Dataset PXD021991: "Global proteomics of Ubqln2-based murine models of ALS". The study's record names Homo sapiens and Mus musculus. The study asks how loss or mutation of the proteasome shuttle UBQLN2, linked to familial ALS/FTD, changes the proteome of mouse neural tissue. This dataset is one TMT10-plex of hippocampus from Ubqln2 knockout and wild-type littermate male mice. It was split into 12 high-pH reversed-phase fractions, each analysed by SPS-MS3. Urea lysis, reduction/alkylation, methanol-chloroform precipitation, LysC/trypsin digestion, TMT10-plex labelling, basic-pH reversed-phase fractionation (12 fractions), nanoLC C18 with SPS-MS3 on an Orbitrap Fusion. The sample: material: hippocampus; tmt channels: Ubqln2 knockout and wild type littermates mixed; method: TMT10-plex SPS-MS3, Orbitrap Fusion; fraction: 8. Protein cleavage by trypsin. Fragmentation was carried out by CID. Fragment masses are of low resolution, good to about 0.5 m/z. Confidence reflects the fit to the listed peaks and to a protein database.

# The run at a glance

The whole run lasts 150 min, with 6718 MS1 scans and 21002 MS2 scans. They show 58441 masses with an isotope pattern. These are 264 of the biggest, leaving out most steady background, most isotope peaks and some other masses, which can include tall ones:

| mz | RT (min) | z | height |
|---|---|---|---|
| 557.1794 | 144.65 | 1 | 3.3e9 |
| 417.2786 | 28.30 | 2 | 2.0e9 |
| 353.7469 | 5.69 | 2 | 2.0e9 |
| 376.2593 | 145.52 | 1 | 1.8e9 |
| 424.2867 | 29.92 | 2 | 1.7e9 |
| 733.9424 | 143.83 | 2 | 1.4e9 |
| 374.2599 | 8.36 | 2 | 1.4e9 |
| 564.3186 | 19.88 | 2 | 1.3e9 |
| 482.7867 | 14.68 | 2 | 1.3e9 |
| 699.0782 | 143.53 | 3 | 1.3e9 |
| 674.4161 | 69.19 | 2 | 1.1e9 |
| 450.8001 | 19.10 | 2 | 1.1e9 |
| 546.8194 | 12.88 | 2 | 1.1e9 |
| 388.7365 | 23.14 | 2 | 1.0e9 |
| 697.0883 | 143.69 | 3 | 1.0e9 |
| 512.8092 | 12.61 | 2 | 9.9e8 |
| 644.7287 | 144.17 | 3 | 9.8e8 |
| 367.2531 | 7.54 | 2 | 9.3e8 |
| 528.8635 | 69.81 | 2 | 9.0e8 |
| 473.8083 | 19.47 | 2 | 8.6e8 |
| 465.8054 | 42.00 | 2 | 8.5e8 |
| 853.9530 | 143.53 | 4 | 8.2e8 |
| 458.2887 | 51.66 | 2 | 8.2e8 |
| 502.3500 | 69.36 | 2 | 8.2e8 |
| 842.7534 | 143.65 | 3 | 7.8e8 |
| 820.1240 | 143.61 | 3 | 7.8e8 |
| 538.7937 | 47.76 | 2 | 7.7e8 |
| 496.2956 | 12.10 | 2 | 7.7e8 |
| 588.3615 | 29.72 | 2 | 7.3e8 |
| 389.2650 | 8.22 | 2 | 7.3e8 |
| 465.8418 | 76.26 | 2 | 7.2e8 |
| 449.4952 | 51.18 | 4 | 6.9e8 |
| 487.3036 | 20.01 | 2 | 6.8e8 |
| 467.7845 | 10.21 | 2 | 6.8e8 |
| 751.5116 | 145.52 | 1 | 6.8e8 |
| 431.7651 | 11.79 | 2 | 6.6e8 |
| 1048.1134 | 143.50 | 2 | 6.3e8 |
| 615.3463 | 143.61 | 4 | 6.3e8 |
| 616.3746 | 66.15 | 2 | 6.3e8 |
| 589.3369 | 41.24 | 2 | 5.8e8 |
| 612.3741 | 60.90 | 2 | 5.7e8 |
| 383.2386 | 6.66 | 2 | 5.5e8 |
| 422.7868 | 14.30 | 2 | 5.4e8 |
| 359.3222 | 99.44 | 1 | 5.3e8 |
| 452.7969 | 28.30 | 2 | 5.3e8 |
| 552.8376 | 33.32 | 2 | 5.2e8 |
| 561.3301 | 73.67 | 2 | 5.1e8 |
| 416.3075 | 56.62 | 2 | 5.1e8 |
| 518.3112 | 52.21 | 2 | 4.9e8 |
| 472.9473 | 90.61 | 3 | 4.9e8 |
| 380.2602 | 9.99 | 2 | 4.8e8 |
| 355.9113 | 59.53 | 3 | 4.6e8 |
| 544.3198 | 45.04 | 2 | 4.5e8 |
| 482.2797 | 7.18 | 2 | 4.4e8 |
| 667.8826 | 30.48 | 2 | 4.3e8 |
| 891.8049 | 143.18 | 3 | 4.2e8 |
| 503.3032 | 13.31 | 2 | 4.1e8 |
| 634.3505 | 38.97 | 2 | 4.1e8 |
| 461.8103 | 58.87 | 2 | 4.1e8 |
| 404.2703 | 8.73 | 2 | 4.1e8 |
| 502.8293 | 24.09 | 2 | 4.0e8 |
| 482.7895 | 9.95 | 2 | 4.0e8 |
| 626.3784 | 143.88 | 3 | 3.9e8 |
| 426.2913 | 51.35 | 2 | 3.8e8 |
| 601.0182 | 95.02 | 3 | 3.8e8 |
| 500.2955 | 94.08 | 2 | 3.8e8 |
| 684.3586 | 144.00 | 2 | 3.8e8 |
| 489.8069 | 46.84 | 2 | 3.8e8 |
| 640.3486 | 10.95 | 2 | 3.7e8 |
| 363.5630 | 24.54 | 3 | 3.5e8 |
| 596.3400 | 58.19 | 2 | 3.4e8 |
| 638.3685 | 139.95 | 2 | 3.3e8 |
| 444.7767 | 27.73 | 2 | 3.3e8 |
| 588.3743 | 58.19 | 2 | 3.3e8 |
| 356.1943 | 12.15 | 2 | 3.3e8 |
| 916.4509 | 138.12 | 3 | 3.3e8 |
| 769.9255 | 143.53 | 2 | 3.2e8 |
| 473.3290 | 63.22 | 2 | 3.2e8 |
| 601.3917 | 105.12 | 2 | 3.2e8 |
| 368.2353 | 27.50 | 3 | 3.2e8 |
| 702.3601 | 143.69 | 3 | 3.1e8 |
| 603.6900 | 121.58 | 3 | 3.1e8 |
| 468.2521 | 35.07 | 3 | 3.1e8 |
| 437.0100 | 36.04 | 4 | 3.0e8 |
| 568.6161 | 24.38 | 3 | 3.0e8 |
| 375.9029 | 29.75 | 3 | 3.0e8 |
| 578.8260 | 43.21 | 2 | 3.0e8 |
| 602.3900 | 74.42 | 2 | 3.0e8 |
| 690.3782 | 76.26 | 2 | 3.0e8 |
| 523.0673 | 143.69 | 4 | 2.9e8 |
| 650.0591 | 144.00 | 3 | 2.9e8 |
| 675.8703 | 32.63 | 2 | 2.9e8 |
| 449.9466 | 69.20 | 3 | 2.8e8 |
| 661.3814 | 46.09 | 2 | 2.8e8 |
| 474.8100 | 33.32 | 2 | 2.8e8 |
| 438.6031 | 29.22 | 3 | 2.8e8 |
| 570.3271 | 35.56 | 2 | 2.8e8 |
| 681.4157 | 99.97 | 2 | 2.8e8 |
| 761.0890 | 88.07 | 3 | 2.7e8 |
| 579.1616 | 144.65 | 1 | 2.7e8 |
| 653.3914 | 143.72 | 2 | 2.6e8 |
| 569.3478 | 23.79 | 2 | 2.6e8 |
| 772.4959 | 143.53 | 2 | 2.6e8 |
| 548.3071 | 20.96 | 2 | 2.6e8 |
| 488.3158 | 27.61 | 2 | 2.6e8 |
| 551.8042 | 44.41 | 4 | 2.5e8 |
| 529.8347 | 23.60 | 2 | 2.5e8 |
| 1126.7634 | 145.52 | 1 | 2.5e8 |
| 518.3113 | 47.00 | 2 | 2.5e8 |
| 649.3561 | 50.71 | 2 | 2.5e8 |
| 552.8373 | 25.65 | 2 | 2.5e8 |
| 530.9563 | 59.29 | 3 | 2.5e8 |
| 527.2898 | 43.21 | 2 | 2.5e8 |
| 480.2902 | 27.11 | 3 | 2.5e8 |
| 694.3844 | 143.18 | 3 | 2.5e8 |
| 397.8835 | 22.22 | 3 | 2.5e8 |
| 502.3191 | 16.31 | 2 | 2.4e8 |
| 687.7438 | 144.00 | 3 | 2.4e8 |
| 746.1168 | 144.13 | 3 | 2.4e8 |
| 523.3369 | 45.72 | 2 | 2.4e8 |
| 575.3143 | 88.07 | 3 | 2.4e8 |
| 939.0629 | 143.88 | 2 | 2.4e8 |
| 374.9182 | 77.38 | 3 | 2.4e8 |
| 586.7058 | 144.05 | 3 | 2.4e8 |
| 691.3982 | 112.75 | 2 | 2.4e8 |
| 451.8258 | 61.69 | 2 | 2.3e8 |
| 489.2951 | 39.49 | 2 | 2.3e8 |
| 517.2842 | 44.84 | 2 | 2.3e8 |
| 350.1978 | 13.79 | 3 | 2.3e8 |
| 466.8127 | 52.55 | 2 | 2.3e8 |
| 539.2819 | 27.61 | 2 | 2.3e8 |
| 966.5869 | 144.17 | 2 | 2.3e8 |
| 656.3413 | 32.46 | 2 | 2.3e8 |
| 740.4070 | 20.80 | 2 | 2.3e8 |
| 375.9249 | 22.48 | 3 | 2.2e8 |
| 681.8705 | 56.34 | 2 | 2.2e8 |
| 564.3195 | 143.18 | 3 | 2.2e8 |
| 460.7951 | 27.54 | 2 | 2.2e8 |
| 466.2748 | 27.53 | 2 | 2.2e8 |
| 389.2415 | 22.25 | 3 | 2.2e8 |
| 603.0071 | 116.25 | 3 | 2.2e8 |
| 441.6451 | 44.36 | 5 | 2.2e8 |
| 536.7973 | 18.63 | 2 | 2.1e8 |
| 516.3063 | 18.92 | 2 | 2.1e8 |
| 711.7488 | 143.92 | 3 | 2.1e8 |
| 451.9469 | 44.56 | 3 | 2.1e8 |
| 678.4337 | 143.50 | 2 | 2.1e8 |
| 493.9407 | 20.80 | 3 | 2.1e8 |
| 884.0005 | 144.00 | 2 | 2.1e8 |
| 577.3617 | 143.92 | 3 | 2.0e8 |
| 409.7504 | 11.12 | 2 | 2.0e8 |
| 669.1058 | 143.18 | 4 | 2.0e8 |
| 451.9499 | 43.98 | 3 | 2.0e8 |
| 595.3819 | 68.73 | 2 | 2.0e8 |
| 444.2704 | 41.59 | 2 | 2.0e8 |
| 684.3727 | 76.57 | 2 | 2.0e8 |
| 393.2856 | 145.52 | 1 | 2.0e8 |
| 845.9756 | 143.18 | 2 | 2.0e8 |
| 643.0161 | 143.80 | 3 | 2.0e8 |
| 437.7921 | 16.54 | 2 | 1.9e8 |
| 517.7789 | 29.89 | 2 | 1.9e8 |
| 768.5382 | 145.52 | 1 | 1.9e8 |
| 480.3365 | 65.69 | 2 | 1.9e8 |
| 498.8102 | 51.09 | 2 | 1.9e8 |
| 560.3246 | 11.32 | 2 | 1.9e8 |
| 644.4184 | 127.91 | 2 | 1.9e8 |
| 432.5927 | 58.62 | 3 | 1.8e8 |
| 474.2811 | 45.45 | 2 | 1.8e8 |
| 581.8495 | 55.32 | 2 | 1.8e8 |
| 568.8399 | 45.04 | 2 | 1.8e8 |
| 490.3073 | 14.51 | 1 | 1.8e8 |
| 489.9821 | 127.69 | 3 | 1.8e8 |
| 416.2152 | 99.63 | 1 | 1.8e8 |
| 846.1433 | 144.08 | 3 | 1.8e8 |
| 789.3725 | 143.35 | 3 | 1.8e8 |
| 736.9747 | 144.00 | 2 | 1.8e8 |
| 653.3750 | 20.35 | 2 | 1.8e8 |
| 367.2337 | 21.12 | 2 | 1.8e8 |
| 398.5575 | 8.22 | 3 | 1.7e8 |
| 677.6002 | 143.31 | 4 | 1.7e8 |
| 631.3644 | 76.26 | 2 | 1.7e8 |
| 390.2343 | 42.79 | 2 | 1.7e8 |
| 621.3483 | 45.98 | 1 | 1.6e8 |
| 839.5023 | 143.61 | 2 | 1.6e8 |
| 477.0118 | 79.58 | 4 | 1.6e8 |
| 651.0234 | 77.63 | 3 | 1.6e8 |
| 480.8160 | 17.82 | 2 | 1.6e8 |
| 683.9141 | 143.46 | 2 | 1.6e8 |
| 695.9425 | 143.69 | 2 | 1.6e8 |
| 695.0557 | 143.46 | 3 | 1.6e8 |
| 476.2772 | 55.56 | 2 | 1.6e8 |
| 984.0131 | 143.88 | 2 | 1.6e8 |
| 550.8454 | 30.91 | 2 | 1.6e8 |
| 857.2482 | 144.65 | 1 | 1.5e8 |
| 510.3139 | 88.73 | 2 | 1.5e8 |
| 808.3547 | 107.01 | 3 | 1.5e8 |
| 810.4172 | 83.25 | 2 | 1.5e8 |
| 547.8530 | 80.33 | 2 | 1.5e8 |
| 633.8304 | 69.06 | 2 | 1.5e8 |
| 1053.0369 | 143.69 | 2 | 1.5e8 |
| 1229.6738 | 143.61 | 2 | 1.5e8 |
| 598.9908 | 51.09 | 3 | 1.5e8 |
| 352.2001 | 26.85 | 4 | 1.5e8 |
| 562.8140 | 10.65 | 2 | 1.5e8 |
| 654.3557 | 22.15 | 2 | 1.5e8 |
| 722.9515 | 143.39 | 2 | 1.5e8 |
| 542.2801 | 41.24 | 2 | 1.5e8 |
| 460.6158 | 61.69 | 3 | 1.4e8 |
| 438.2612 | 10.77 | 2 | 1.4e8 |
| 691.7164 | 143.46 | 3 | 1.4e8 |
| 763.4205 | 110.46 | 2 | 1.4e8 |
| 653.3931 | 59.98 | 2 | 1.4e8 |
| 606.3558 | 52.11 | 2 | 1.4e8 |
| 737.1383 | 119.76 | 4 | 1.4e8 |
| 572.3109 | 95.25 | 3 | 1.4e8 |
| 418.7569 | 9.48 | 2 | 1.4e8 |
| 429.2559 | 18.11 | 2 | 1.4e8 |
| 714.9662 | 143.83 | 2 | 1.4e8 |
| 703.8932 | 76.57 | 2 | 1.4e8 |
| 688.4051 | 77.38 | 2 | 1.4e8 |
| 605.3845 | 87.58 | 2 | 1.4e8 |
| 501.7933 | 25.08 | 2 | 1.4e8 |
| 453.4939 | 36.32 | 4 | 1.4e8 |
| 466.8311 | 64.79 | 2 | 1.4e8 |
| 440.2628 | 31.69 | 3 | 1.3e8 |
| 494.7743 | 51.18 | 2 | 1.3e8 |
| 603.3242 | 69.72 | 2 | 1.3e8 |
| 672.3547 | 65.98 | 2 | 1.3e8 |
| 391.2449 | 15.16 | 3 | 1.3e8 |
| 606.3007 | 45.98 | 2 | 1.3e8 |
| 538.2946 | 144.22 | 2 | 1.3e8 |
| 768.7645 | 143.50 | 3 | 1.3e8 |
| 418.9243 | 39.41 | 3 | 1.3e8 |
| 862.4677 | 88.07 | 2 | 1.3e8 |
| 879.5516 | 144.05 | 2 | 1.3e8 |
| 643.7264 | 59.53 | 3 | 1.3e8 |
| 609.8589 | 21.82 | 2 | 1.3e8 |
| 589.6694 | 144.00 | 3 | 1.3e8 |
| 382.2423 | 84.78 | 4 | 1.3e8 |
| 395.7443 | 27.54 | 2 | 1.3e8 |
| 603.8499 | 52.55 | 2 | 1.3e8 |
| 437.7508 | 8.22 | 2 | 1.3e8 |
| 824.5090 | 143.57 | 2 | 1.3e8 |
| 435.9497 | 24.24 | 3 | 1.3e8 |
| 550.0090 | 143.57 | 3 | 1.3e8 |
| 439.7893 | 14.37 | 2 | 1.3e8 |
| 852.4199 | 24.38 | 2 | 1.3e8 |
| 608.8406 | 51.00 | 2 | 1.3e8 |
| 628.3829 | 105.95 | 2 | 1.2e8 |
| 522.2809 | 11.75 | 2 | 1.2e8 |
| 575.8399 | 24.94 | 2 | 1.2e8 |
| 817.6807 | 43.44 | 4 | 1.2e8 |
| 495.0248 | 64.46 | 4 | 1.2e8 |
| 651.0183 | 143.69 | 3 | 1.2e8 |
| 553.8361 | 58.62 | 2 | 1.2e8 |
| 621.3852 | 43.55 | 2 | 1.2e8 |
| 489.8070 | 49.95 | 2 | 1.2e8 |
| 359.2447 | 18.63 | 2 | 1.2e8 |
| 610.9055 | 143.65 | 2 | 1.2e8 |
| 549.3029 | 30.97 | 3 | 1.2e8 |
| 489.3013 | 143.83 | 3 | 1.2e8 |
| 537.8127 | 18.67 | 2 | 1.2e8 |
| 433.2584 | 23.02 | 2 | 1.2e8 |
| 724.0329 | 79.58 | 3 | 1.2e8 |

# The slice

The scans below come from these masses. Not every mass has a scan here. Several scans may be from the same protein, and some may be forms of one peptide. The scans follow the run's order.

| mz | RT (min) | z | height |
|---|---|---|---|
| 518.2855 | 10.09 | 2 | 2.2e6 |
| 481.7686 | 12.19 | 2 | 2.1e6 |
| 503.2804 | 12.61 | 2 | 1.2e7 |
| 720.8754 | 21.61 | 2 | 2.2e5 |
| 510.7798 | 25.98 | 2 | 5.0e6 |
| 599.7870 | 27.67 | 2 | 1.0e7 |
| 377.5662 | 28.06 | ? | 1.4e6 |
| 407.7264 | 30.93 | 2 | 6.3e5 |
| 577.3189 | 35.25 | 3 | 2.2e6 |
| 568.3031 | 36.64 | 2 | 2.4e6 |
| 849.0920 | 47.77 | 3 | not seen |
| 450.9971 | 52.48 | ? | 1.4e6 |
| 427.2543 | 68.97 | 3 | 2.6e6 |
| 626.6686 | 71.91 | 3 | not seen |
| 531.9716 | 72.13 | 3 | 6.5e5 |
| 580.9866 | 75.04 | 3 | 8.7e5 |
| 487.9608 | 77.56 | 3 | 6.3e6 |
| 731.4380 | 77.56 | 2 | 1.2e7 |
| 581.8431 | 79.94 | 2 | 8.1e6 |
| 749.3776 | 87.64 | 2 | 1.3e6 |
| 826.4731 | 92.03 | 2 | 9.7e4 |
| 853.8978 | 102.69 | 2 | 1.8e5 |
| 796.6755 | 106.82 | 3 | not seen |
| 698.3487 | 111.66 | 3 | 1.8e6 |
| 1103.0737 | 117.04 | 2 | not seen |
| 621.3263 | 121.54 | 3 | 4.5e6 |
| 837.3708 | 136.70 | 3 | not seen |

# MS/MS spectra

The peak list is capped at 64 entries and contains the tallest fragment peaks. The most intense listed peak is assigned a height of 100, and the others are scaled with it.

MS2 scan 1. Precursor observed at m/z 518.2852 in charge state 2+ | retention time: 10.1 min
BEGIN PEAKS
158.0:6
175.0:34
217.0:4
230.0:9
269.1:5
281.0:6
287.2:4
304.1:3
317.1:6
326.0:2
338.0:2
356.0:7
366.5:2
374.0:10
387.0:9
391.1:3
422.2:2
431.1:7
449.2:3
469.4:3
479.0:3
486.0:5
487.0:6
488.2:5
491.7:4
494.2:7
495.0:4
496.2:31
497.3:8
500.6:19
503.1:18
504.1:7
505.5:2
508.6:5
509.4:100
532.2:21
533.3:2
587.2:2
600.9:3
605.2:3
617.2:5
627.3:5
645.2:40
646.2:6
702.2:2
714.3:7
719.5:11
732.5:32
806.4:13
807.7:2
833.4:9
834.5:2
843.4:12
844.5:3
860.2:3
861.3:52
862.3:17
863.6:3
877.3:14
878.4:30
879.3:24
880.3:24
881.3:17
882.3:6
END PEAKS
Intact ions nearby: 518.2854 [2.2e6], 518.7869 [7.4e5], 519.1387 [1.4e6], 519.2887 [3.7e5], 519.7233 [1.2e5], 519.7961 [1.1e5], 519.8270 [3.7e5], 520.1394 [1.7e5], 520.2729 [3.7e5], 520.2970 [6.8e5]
ID: (tmt)-SNTLSER
Assignment confidence: very likely, 90%
Other contenders: (tmt)-SNTISER - long shot, 5%
These differ only by I and L, which have the same mass.
What each peak is for the leading candidate: {"158.0": "y1-NH3", "175.0": "y1", "304.1": "y2", "317.1": "b1", "374.0": "y3-NH3", "391.1": "y3", "431.1": "b2", "509.4": "precursor-H2O^2", "532.2": "b3", "533.3": "b3 M+1", "587.2": "y5-H2O", "605.2": "y5", "627.3": "b4-H2O", "645.2": "b4", "646.2": "b4 M+1", "714.3": "b5-H2O", "843.4": "b6-H2O", "861.3": "b6", "862.3": "b6 M+1"}

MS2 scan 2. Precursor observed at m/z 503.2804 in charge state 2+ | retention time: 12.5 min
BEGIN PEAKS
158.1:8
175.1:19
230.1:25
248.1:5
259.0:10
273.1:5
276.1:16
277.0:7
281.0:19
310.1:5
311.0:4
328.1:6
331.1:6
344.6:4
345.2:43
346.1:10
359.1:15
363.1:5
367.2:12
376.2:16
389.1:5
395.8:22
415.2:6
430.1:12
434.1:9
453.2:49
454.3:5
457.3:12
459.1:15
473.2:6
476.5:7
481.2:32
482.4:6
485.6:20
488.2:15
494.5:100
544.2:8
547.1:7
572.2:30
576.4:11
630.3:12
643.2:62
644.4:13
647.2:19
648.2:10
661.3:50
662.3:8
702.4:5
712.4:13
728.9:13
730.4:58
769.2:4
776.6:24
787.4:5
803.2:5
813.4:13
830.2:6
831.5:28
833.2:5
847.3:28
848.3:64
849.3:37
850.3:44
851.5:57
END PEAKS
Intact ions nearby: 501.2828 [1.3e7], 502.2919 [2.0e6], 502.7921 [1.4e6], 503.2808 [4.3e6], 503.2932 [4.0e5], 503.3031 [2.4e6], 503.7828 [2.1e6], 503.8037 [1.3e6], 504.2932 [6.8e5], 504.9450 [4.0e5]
ID: (tmt)-DNLASTR
Assignment confidence: near certain, 99%
What each peak is: {"158.1": "y1-NH3", "175.1": "y1", "259.0": "y2-NH3", "276.1": "y2", "331.1": "y6^2", "345.2": "b1", "363.1": "y3", "434.1": "y4", "459.1": "b2", "494.5": "precursor-H2O^2", "544.2": "a3", "547.1": "y5", "572.2": "b3", "643.2": "b4", "644.4": "b4 M+1", "661.3": "y6", "662.3": "y6 M+1", "702.4": "a5", "712.4": "b5-H2O", "730.4": "b5", "813.4": "b6-H2O", "831.5": "b6"}

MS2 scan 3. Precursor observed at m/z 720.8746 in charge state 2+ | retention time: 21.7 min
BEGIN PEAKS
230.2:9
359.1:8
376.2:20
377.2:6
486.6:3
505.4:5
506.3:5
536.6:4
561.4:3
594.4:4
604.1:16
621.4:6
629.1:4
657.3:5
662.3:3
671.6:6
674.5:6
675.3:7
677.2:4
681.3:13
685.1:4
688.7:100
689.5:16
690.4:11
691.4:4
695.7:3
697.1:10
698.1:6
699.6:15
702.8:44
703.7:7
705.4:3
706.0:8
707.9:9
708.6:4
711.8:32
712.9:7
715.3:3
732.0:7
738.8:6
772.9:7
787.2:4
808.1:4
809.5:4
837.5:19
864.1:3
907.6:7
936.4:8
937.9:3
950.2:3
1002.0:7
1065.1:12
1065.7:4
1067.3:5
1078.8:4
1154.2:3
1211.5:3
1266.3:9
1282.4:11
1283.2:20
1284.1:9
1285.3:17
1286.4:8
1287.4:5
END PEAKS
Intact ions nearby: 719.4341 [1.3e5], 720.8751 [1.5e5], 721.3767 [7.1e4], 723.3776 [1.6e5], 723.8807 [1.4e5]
ID: (tmt)-GSC(cam)SSEVEK(tmt)
Assignment confidence: near certain, 99%
What each peak is: {"359.1": "y1-NH3", "376.2": "y1", "377.2": "y1 M+1", "604.1": "y3", "707.9": "b5", "711.8": "precursor-H2O^2", "715.3": "y4-H2O", "936.4": "b7", "1065.1": "b8", "1067.3": "y7", "1154.2": "y8"}

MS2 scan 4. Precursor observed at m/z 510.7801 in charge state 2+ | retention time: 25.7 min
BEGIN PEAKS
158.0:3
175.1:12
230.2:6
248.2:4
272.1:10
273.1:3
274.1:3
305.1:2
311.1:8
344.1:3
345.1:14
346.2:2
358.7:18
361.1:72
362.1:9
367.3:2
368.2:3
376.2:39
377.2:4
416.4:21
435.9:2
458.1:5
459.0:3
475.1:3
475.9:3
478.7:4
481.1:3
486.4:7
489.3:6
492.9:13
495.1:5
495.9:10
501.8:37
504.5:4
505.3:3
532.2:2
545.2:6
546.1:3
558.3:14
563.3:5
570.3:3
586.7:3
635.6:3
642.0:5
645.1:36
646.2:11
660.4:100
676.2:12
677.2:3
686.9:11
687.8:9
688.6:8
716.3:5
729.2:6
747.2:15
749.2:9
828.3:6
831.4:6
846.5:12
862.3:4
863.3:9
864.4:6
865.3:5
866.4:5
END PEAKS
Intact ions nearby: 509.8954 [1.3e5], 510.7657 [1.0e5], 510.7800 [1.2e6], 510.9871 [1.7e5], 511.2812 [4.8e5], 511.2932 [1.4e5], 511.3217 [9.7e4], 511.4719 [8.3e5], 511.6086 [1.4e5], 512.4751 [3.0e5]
ID: (tmt)-DLSDSVR
Assignment confidence: near certain, 99%
What each peak is: {"158.0": "y1-NH3", "175.1": "y1", "274.1": "y2", "344.1": "y3-NH3", "345.1": "b1", "361.1": "y3", "362.1": "y3 M+1", "501.8": "precursor-H2O^2", "563.3": "y5", "660.4": "b4", "676.2": "y6", "677.2": "y6 M+1", "747.2": "b5", "828.3": "b6-H2O", "846.5": "b6"}

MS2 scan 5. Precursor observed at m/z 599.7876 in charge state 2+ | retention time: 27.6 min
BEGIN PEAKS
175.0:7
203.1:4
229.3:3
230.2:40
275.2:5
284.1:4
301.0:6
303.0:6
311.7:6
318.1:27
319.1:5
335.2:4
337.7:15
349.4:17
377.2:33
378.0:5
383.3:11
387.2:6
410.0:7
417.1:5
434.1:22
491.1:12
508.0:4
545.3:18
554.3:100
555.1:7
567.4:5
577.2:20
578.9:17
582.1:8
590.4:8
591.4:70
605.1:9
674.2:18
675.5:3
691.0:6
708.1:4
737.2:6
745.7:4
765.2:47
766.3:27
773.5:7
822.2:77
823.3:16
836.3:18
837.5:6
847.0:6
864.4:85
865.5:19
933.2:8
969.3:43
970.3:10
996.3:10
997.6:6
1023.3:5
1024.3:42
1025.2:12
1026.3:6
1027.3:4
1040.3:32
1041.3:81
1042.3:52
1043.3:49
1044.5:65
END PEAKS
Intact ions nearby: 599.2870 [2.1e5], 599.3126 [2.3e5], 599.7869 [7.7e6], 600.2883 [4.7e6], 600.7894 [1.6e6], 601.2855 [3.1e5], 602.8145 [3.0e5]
ID: (tmt)-FGGNC(cam)VC(cam)R
Assignment confidence: near certain, 99%
What each peak is: {"175.0": "y1", "318.1": "y2-NH3", "335.2": "y2", "377.2": "b1", "378.0": "b1 M+1", "383.3": "y6^2", "434.1": "y3 or b2", "491.1": "b3", "577.2": "y4-NH3 or a4", "605.1": "b4", "691.0": "y5-NH3", "708.1": "y5", "765.2": "y6", "766.3": "y6 M+1", "822.2": "y7", "823.3": "y7 M+1", "836.3": "a6", "864.4": "b6", "865.5": "b6 M+1", "996.3": "a7", "1024.3": "b7", "1025.2": "b7 M+1"}

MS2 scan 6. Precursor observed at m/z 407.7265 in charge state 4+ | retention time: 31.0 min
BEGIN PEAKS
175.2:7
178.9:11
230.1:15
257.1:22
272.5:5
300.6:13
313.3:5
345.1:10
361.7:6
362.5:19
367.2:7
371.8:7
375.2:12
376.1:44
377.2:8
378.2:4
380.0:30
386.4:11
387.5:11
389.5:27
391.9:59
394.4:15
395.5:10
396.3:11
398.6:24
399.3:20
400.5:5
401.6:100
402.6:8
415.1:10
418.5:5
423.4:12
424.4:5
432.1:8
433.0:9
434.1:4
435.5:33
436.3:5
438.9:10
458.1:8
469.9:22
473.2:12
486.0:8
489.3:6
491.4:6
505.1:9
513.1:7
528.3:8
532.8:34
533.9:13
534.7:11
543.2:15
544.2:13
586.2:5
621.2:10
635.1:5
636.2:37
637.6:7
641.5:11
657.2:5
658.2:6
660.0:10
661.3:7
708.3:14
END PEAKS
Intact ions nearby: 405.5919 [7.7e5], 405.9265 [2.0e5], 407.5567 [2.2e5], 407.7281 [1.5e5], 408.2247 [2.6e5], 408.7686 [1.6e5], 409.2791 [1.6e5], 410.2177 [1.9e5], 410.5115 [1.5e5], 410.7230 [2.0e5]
ID: no confident match

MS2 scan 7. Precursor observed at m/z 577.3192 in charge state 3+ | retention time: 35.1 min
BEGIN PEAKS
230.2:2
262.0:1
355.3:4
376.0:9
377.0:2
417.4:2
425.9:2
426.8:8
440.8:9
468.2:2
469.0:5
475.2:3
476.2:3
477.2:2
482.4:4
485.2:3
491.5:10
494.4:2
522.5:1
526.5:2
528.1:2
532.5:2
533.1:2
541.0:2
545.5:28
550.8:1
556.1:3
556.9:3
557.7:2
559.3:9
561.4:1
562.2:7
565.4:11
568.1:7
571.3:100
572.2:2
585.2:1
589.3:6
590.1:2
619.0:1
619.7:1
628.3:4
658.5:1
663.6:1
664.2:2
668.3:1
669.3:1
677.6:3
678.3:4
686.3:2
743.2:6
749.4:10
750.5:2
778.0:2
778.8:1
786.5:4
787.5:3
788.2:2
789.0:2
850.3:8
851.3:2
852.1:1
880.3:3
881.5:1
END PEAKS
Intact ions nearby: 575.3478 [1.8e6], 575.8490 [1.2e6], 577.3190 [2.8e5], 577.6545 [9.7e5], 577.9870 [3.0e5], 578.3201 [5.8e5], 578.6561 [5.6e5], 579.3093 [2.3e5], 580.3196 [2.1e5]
ID: (tmt)-GQLGTGHTC(cam)NVK(tmt)
Assignment confidence: near certain, 99%
What each peak is: {"376.0": "y1", "377.0": "y1 M+1", "440.8": "b7^2", "475.2": "y2", "491.5": "b8^2", "528.1": "b3", "589.3": "y3", "628.3": "b10^2", "743.2": "b6", "749.4": "y4", "750.5": "y4 M+1", "850.3": "y5", "851.3": "y5 M+1", "880.3": "b7", "881.5": "b7 M+1"}

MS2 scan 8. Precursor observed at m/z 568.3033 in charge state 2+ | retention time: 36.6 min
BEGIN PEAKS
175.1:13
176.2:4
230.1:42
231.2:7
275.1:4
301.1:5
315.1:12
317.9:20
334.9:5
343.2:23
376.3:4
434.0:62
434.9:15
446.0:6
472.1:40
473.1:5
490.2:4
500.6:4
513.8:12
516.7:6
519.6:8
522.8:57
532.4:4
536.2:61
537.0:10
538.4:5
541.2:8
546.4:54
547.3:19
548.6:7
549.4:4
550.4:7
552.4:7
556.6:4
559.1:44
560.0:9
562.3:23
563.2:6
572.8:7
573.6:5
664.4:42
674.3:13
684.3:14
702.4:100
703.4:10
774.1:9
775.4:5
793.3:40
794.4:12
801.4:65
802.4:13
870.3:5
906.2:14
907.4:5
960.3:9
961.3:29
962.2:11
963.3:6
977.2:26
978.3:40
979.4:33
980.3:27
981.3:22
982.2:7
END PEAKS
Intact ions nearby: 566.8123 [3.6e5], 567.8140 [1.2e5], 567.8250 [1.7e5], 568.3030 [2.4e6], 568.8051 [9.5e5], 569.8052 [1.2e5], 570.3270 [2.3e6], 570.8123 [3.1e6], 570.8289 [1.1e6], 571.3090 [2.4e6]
ID: (tmt)-IETEVC(cam)R
Assignment confidence: near certain, 98%
What each peak is: {"175.1": "y1", "315.1": "a1", "334.9": "y2", "343.2": "b1", "434.0": "y3", "434.9": "y3 M+1", "472.1": "b2", "473.1": "b2 M+1", "559.1": "precursor-H2O^2", "664.4": "y5", "674.3": "a4", "684.3": "b4-H2O", "702.4": "b4", "703.4": "b4 M+1", "793.3": "y6", "794.4": "y6 M+1", "801.4": "b5", "802.4": "b5 M+1", "961.3": "b6", "962.2": "b6 M+1"}

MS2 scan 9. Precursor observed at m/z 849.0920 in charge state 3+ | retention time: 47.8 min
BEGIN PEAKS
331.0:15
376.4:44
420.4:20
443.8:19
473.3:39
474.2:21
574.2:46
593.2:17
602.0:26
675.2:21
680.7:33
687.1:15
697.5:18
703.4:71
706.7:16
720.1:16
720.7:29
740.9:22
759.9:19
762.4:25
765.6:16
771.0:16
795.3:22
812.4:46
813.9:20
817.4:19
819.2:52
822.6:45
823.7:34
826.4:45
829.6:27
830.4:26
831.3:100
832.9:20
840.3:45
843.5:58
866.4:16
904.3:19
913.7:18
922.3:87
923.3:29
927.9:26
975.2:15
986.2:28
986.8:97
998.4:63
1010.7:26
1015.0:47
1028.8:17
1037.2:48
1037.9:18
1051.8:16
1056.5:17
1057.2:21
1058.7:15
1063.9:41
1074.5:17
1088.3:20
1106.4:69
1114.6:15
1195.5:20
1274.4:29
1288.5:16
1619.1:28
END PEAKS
ID: (tmt)-SQETSC(cam)PSPASSVASHETPK(tmt)
Assignment confidence: near certain, 99%
What each peak is: {"376.4": "y1", "473.3": "y2", "574.2": "y3 or b3", "675.2": "b4", "703.4": "y4", "720.7": "y12^2", "762.4": "b5", "812.4": "y14^2", "840.3": "y5", "904.3": "b6-H2O", "922.3": "b6 or b16^2", "986.2": "b17^2 or y17^2", "998.4": "y7", "1037.2": "b18^2", "1088.3": "b8-H2O", "1106.4": "b8", "1274.4": "b10"}

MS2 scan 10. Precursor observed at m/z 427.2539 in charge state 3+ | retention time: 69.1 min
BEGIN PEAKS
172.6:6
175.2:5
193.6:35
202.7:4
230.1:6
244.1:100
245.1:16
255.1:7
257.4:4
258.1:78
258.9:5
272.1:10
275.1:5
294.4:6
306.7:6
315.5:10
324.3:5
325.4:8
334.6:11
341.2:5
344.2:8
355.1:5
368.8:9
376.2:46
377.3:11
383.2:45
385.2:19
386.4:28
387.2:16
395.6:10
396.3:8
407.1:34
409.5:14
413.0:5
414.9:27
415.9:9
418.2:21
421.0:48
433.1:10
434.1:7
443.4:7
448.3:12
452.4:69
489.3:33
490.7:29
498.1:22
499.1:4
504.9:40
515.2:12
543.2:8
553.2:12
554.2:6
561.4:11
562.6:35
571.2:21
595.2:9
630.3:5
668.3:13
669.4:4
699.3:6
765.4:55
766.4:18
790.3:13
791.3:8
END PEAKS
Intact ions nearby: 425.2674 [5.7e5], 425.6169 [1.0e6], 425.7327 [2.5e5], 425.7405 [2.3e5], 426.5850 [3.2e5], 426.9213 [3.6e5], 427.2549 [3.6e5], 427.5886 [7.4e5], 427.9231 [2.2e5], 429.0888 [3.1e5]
ID: (tmt)-REPPWLPR
Assignment confidence: near certain, 99%
What each peak is: {"175.2": "y1", "193.6": "b1^2 or y3^2", "255.1": "y2-NH3", "258.1": "b2^2", "272.1": "y2", "306.7": "b3^2", "334.6": "y5^2", "355.1": "b4^2", "383.2": "y6^2", "385.2": "y3", "504.9": "b6^2", "515.2": "b2", "553.2": "b7^2", "571.2": "y4", "668.3": "y5", "669.4": "y5 M+1", "765.4": "y6", "766.4": "y6 M+1"}

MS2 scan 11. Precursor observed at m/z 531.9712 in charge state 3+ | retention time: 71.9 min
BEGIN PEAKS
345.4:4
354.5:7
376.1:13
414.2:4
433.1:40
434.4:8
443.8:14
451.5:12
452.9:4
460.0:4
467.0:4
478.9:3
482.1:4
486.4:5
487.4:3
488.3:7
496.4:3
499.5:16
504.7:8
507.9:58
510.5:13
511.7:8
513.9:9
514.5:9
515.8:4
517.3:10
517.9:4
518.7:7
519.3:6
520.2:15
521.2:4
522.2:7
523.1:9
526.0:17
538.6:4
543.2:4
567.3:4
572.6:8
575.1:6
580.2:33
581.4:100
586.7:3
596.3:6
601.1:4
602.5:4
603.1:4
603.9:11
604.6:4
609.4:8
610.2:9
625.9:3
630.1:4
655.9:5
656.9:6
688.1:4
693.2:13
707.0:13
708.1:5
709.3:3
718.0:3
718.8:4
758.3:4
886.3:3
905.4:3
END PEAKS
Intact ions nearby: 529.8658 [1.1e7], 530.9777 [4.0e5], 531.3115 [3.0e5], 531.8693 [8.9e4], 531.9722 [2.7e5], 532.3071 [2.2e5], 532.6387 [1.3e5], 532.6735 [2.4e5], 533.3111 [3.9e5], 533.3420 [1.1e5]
ID: unidentified

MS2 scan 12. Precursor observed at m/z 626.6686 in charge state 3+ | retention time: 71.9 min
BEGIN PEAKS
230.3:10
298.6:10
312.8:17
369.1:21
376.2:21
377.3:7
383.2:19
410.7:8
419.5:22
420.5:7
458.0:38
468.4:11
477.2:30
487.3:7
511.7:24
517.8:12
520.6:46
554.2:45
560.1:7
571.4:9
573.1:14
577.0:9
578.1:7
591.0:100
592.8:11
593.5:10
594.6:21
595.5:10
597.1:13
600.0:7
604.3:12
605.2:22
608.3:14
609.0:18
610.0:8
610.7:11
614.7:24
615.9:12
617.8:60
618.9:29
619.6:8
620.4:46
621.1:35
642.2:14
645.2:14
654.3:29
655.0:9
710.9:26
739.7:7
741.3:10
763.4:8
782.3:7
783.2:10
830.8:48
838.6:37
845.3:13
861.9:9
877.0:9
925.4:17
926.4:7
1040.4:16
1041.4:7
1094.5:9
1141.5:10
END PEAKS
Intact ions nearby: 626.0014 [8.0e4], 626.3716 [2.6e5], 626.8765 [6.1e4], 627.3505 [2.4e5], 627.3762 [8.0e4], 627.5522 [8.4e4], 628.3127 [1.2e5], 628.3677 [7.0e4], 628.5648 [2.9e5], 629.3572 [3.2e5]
ID: (tmt)-QEHLTDSPVALGPER
Assignment confidence: near certain, 99%
What each peak is: {"312.8": "b3^2", "369.1": "b4^2", "383.2": "y3-H2O", "419.5": "y8^2 or b5^2", "458.0": "y4", "477.2": "b6^2", "487.3": "b2", "511.7": "b7-H2O^2 or y10-H2O^2", "520.6": "y10^2 or b7^2", "554.2": "y5-NH3", "560.1": "b8-H2O^2", "571.4": "y5 or y11^2", "642.2": "y6", "645.2": "b10-H2O^2", "654.3": "b10^2", "710.9": "b11^2", "739.7": "b12^2", "741.3": "y7", "838.6": "y8 or b5", "925.4": "y9", "926.4": "y9 M+1", "1040.4": "y10 or b7", "1141.5": "y11"}

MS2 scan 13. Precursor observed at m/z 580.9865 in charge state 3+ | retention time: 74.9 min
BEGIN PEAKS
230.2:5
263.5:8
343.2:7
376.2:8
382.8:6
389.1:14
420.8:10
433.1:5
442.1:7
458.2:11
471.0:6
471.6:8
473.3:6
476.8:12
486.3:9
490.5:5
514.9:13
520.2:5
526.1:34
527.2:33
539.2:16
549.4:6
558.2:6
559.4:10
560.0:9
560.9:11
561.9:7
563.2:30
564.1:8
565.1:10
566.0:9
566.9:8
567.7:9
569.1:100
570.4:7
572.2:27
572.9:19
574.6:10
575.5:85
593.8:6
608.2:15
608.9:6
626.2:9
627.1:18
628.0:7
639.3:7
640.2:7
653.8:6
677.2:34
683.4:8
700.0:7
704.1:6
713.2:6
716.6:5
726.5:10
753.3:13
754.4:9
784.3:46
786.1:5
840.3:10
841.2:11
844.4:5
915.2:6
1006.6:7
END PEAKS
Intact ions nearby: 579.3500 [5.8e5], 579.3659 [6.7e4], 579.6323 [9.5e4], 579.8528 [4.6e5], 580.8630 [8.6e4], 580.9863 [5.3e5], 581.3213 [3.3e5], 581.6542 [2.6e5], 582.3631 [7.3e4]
ID: (tmt)-LPVSSSTSNLHVDR
Assignment confidence: near certain, 99%
What each peak is: {"263.5": "y4^2", "343.2": "b1", "389.1": "y3", "420.8": "y7^2", "514.9": "y9^2", "526.1": "y4", "539.2": "b3", "558.2": "y10^2", "608.2": "b10^2 or b4-H2O", "626.2": "b4", "639.3": "y5", "677.2": "b11^2", "713.2": "b5", "726.5": "b12^2", "753.3": "y6", "784.3": "b13^2", "840.3": "y7"}

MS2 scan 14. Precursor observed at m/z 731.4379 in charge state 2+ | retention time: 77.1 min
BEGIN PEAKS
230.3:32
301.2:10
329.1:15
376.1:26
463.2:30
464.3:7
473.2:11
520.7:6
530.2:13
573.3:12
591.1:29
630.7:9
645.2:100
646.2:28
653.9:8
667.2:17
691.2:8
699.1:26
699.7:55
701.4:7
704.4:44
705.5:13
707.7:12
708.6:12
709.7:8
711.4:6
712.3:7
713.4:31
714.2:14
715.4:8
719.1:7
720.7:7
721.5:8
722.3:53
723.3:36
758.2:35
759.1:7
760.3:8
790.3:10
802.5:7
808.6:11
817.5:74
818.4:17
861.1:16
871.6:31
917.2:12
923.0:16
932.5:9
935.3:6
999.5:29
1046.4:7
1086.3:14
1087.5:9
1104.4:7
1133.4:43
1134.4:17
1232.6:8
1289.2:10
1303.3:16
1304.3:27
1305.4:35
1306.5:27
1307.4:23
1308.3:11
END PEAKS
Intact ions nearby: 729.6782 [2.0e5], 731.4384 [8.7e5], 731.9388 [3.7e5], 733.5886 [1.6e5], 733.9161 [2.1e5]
ID: (tmt)-VSNDIIQSK(tmt)
Assignment confidence: near certain, 99%
What each peak is: {"301.2": "a1", "329.1": "b1", "376.1": "y1", "463.2": "y2", "464.3": "y2 M+1", "530.2": "b3", "573.3": "y3-H2O", "591.1": "y3", "645.2": "b4", "646.2": "b4 M+1", "704.4": "y4", "705.5": "y4 M+1", "722.3": "precursor-H2O^2", "758.2": "b5", "759.1": "b5 M+1", "817.5": "y5", "818.4": "y5 M+1", "871.6": "b6", "932.5": "y6", "999.5": "b7", "1046.4": "y7", "1086.3": "b8", "1087.5": "b8 M+1", "1133.4": "y8", "1134.4": "y8 M+1"}

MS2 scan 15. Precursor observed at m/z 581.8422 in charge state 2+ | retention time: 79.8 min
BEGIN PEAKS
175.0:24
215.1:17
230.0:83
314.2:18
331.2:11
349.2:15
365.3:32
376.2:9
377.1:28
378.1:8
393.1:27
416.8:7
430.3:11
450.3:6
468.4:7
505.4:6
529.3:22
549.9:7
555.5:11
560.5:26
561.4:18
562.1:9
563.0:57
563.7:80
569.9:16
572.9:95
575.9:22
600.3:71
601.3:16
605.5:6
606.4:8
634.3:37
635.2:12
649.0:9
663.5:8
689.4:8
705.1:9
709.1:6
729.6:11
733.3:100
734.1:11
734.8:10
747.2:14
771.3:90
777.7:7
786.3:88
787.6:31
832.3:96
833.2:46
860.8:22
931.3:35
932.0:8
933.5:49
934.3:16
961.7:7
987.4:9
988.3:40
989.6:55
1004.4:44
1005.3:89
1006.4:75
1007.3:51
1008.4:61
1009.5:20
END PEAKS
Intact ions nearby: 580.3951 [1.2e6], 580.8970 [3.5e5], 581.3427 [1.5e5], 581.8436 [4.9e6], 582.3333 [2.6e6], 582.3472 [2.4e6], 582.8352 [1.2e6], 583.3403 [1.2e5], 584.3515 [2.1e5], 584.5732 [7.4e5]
ID: (tmt)-FGEAVVVGR
Assignment confidence: near certain, 99%
What each peak is: {"175.0": "y1", "331.2": "y3", "349.2": "a1", "365.3": "y7^2", "377.1": "b1", "378.1": "b1 M+1", "430.3": "y4", "529.3": "y5", "563.0": "b3", "572.9": "precursor-H2O^2", "600.3": "y6", "601.3": "y6 M+1", "634.3": "b4", "635.2": "b4 M+1", "733.3": "b5", "786.3": "y8", "832.3": "b6", "833.2": "b6 M+1", "931.3": "b7", "988.3": "b8"}

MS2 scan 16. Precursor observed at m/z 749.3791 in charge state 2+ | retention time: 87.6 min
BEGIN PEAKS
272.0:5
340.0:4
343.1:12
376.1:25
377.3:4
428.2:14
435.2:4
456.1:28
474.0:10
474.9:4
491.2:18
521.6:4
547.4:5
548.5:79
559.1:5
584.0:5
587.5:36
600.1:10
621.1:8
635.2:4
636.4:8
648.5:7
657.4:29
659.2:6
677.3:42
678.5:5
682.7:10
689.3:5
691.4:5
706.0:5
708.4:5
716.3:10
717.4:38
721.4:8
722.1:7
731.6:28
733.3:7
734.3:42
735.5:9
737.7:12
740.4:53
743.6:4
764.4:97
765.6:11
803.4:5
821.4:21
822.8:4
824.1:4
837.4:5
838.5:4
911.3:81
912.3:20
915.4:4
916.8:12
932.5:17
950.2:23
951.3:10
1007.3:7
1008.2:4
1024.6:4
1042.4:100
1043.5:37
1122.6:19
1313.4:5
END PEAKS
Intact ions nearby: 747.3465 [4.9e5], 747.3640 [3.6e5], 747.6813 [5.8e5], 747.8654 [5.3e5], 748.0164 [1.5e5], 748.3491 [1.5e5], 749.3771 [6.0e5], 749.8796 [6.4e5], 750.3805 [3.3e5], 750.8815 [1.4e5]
ID: AIDGVMFSEGDK(tmt)
Assignment confidence: near certain, 99%
What each peak is: {"272.0": "a3", "376.1": "y1", "428.2": "a5", "456.1": "b5", "491.2": "y2", "521.6": "y7^2", "548.5": "y3", "559.1": "a6", "600.1": "y9^2", "657.4": "y10^2", "659.2": "y4-H2O", "677.3": "y4", "678.5": "y4 M+1", "716.3": "b7-H2O", "734.3": "b7", "735.5": "b7 M+1", "740.4": "precursor-H2O^2", "764.4": "y5", "803.4": "b8-H2O", "821.4": "b8", "911.3": "y6", "912.3": "y6 M+1", "932.5": "b9-H2O", "950.2": "b9", "951.3": "b9 M+1", "1007.3": "b10", "1008.2": "b10 M+1", "1024.6": "y7-H2O", "1042.4": "y7", "1043.5": "y7 M+1", "1313.4": "y10"}

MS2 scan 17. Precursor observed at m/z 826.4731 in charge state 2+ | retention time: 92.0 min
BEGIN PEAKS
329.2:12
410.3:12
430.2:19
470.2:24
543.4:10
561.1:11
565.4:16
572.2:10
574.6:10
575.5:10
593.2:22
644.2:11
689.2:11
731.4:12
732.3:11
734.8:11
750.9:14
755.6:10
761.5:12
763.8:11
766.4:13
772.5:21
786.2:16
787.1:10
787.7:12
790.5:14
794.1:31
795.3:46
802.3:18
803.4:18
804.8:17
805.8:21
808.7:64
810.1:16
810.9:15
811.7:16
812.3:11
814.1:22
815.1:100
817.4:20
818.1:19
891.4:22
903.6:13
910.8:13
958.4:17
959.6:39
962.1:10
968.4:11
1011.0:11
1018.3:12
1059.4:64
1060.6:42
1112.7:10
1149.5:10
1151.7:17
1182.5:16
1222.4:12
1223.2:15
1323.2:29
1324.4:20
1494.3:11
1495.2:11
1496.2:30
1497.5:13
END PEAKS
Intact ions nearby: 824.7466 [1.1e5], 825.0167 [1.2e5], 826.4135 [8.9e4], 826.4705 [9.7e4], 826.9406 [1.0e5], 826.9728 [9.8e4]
ID: (tmt)-VTYPAPPQVPPTR
Assignment confidence: near certain, 99%
What each peak is: {"329.2": "b1", "430.2": "b2", "470.2": "y4", "565.4": "a3", "593.2": "b3", "761.5": "b5", "794.1": "y7", "817.4": "precursor-H2O^2", "891.4": "y8", "1059.4": "y10", "1060.6": "y10 M+1", "1182.5": "b9", "1222.4": "y11"}

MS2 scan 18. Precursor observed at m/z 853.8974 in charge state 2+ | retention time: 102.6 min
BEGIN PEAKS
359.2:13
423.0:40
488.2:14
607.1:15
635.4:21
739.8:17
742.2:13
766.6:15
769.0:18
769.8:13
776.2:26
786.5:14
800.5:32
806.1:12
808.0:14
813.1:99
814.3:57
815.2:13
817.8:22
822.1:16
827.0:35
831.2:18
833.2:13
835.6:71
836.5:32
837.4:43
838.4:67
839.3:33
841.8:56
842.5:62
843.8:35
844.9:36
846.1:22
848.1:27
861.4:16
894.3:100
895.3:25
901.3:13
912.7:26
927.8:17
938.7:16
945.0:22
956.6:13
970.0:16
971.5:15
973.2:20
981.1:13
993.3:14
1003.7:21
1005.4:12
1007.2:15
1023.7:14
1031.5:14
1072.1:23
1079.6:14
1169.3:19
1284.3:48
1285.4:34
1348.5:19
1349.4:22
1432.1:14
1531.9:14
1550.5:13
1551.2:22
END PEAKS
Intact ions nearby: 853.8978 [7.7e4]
ID: (tmt)-EFESGDFQDFTR
Assignment confidence: very likely, 95%
What each peak is: {"359.2": "b1", "423.0": "y3", "488.2": "b2-H2O", "607.1": "a3", "813.1": "y6", "814.3": "y6 M+1", "844.9": "precursor-H2O^2", "894.3": "b6", "895.3": "b6 M+1", "1072.1": "y9", "1169.3": "b8", "1284.3": "b9", "1285.4": "b9 M+1", "1348.5": "y11"}

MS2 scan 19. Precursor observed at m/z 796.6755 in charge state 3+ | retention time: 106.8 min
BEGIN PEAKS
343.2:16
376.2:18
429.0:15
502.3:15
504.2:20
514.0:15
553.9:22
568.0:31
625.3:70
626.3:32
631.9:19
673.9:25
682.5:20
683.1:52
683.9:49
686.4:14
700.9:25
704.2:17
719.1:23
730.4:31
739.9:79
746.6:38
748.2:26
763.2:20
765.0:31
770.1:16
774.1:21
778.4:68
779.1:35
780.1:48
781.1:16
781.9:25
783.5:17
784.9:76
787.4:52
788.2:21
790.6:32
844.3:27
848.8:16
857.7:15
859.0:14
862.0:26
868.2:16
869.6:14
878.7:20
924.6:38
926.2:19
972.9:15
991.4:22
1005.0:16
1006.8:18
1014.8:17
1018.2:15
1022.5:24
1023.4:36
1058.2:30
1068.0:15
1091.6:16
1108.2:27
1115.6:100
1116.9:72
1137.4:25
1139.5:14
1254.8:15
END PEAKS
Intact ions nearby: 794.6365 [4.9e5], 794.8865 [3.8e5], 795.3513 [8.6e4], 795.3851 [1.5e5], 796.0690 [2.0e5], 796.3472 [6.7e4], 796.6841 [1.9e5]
ID: none found

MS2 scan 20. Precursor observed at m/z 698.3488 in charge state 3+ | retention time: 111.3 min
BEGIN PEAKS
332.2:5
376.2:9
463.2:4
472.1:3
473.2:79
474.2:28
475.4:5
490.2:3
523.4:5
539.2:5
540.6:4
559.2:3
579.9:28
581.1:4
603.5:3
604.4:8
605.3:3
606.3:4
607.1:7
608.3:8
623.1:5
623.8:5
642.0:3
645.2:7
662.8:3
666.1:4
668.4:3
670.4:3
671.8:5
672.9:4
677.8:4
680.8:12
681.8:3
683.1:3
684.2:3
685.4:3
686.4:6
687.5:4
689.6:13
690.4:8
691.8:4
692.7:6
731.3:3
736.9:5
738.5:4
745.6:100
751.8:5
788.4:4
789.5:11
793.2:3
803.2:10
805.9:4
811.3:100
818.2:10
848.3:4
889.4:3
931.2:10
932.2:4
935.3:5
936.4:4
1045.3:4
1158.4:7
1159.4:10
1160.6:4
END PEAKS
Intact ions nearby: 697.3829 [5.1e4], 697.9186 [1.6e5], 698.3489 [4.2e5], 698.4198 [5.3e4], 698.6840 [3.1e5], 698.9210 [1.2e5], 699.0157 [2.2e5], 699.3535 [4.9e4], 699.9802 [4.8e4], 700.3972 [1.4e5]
ID: (tmt)-C(cam)DPSEINISDEMPK(tmt)
Assignment confidence: near certain, 99%
What each peak is: {"376.2": "y1", "473.2": "y2", "474.2": "y2 M+1", "579.9": "b8^2", "604.4": "y3", "605.3": "y3 M+1", "680.8": "b10^2", "745.6": "b11^2", "811.3": "b12^2", "818.2": "b5", "848.3": "y5", "931.2": "b6", "932.2": "b6 M+1", "935.3": "y6", "1045.3": "b7", "1158.4": "b8"}

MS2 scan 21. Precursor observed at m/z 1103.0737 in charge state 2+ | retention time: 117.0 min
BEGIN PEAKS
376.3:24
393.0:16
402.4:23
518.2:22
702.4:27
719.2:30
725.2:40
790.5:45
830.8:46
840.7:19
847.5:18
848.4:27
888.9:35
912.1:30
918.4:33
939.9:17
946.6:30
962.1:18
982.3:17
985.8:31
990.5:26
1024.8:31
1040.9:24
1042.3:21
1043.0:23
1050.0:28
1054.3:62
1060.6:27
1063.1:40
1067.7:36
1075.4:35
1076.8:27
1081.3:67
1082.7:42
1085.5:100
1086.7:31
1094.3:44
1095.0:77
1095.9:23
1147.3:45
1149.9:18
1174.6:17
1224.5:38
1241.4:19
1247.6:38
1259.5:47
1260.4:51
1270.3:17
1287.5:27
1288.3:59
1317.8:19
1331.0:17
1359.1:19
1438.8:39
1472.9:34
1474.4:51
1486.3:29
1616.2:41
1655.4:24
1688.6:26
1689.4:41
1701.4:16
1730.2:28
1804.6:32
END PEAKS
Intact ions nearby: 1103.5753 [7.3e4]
ID: (tmt)-GDDNTGENNIVQELTK(tmt)
Assignment confidence: near certain, 99%
What each peak is: {"376.3": "y1", "402.4": "b2", "702.4": "y4-NH3", "719.2": "y4", "847.5": "y5", "918.4": "b7", "946.6": "y6", "1094.3": "precursor-H2O^2", "1259.5": "b10", "1287.5": "y9"}

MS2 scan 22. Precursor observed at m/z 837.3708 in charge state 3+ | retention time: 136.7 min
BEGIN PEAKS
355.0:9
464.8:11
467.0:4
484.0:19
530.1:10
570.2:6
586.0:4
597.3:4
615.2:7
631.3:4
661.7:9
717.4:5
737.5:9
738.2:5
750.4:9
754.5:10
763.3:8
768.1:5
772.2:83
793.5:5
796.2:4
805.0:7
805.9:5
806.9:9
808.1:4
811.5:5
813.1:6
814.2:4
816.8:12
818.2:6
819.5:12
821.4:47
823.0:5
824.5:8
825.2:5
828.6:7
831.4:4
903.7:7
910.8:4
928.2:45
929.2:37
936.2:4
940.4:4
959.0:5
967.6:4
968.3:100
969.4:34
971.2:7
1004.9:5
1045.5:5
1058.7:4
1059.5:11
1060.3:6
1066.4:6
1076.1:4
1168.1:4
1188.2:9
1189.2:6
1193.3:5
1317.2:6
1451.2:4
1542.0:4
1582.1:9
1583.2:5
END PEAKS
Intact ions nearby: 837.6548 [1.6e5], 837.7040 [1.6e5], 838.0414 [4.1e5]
ID: (tmt)-MEEMAFPQEEMPNFEEHR
Assignment confidence: near certain, 99%
What each peak is: {"464.8": "y7^2", "530.1": "y8^2", "570.2": "y4", "661.7": "b9^2", "750.4": "b4", "763.3": "y12-NH3^2 or y12-H2O^2", "772.2": "y12^2", "821.4": "b5", "928.2": "y7", "940.4": "a6", "968.3": "b6", "969.4": "b6 M+1", "1059.5": "y8", "1188.2": "y9", "1189.2": "y9 M+1"}

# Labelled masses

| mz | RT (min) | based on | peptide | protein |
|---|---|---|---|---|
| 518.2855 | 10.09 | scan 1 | (tmt)-SNTLSER | Synrg (or a close relative) |
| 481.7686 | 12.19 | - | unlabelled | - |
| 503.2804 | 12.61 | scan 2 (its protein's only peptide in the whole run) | (tmt)-DNLASTR | Vps53 (rests on one peptide) |
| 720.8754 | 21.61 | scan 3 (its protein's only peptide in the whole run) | (tmt)-GSC(cam)SSEVEK(tmt) | Atp6v1g1 (rests on one peptide) |
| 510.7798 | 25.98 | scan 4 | (tmt)-DLSDSVR | Slc4a8 (or a close relative) |
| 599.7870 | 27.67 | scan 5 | (tmt)-FGGNC(cam)VC(cam)R | Asap2 |
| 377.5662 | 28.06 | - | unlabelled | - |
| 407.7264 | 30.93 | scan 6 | unlabelled | - |
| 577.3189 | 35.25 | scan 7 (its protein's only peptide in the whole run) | (tmt)-GQLGTGHTC(cam)NVK(tmt) | HERC3 (rests on one peptide) |
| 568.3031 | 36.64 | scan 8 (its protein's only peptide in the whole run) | (tmt)-IETEVC(cam)R | Zw10 (rests on one peptide) |
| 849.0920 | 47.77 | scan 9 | (tmt)-SQETSC(cam)PSPASSVASHETPK(tmt) | Synrg |
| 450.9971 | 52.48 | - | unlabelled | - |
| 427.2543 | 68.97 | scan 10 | (tmt)-REPPWLPR | Cacna1e |
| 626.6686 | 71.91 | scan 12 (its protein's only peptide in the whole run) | (tmt)-QEHLTDSPVALGPER | Dennd5b (rests on one peptide) |
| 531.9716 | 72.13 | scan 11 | unlabelled | - |
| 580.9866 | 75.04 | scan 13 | (tmt)-LPVSSSTSNLHVDR | Ttc7b |
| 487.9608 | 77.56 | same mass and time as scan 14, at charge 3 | (tmt)-VSNDIIQSK(tmt) | Ncam2 |
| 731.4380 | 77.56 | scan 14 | (tmt)-VSNDIIQSK(tmt) | Ncam2 |
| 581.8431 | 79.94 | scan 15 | (tmt)-FGEAVVVGR | Cacna1e |
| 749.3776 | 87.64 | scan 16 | AIDGVMFSEGDK(tmt) | Ncam2 |
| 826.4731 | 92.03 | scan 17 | (tmt)-VTYPAPPQVPPTR | Dlg3 |
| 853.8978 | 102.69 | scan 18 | (tmt)-EFESGDFQDFTR | Synrg |
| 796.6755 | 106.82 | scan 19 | unlabelled | - |
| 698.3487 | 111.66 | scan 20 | (tmt)-C(cam)DPSEINISDEMPK(tmt) | Slc4a8 |
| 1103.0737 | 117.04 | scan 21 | (tmt)-GDDNTGENNIVQELTK(tmt) | Asap2 |
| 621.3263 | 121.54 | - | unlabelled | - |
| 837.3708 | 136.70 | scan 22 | (tmt)-MEEMAFPQEEMPNFEEHR | Cnnm1 |

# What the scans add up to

- Scans 1, 9 and 18: 3 peptides of Synergin gamma (Synrg, Q5SV85). These scans cover residues 971-982, 991-1010 and 1090-1096 of its 1306 residues. 1 of the peptides could also come from a close relative.
- Scans 4 and 20: 2 peptides of Electroneutral sodium bicarbonate exchanger 1 (Slc4a8, Q8JZR6). These scans cover residues 203-209 and 1055-1068 of its 1089 residues. 1 of the peptides could also come from a close relative.
- Scans 5 and 21: 2 peptides of Arf-GAP with SH3 domain, ANK repeat and PH domain-containing protein 2 (Asap2, Q7SIG6). These scans cover residues 82-89 and 409-424 of its 958 residues.
- Scans 10 and 15: 2 peptides of Voltage-dependent R-type calcium channel subunit alpha-1E (Cacna1e, Q61290). These scans cover residues 4-12 and 880-887 of its 2272 residues.
- Scans 14 and 16: 2 peptides of Neural cell adhesion molecule 2 (Ncam2, O35136). These scans cover residues 337-348 and 823-831 of its 837 residues.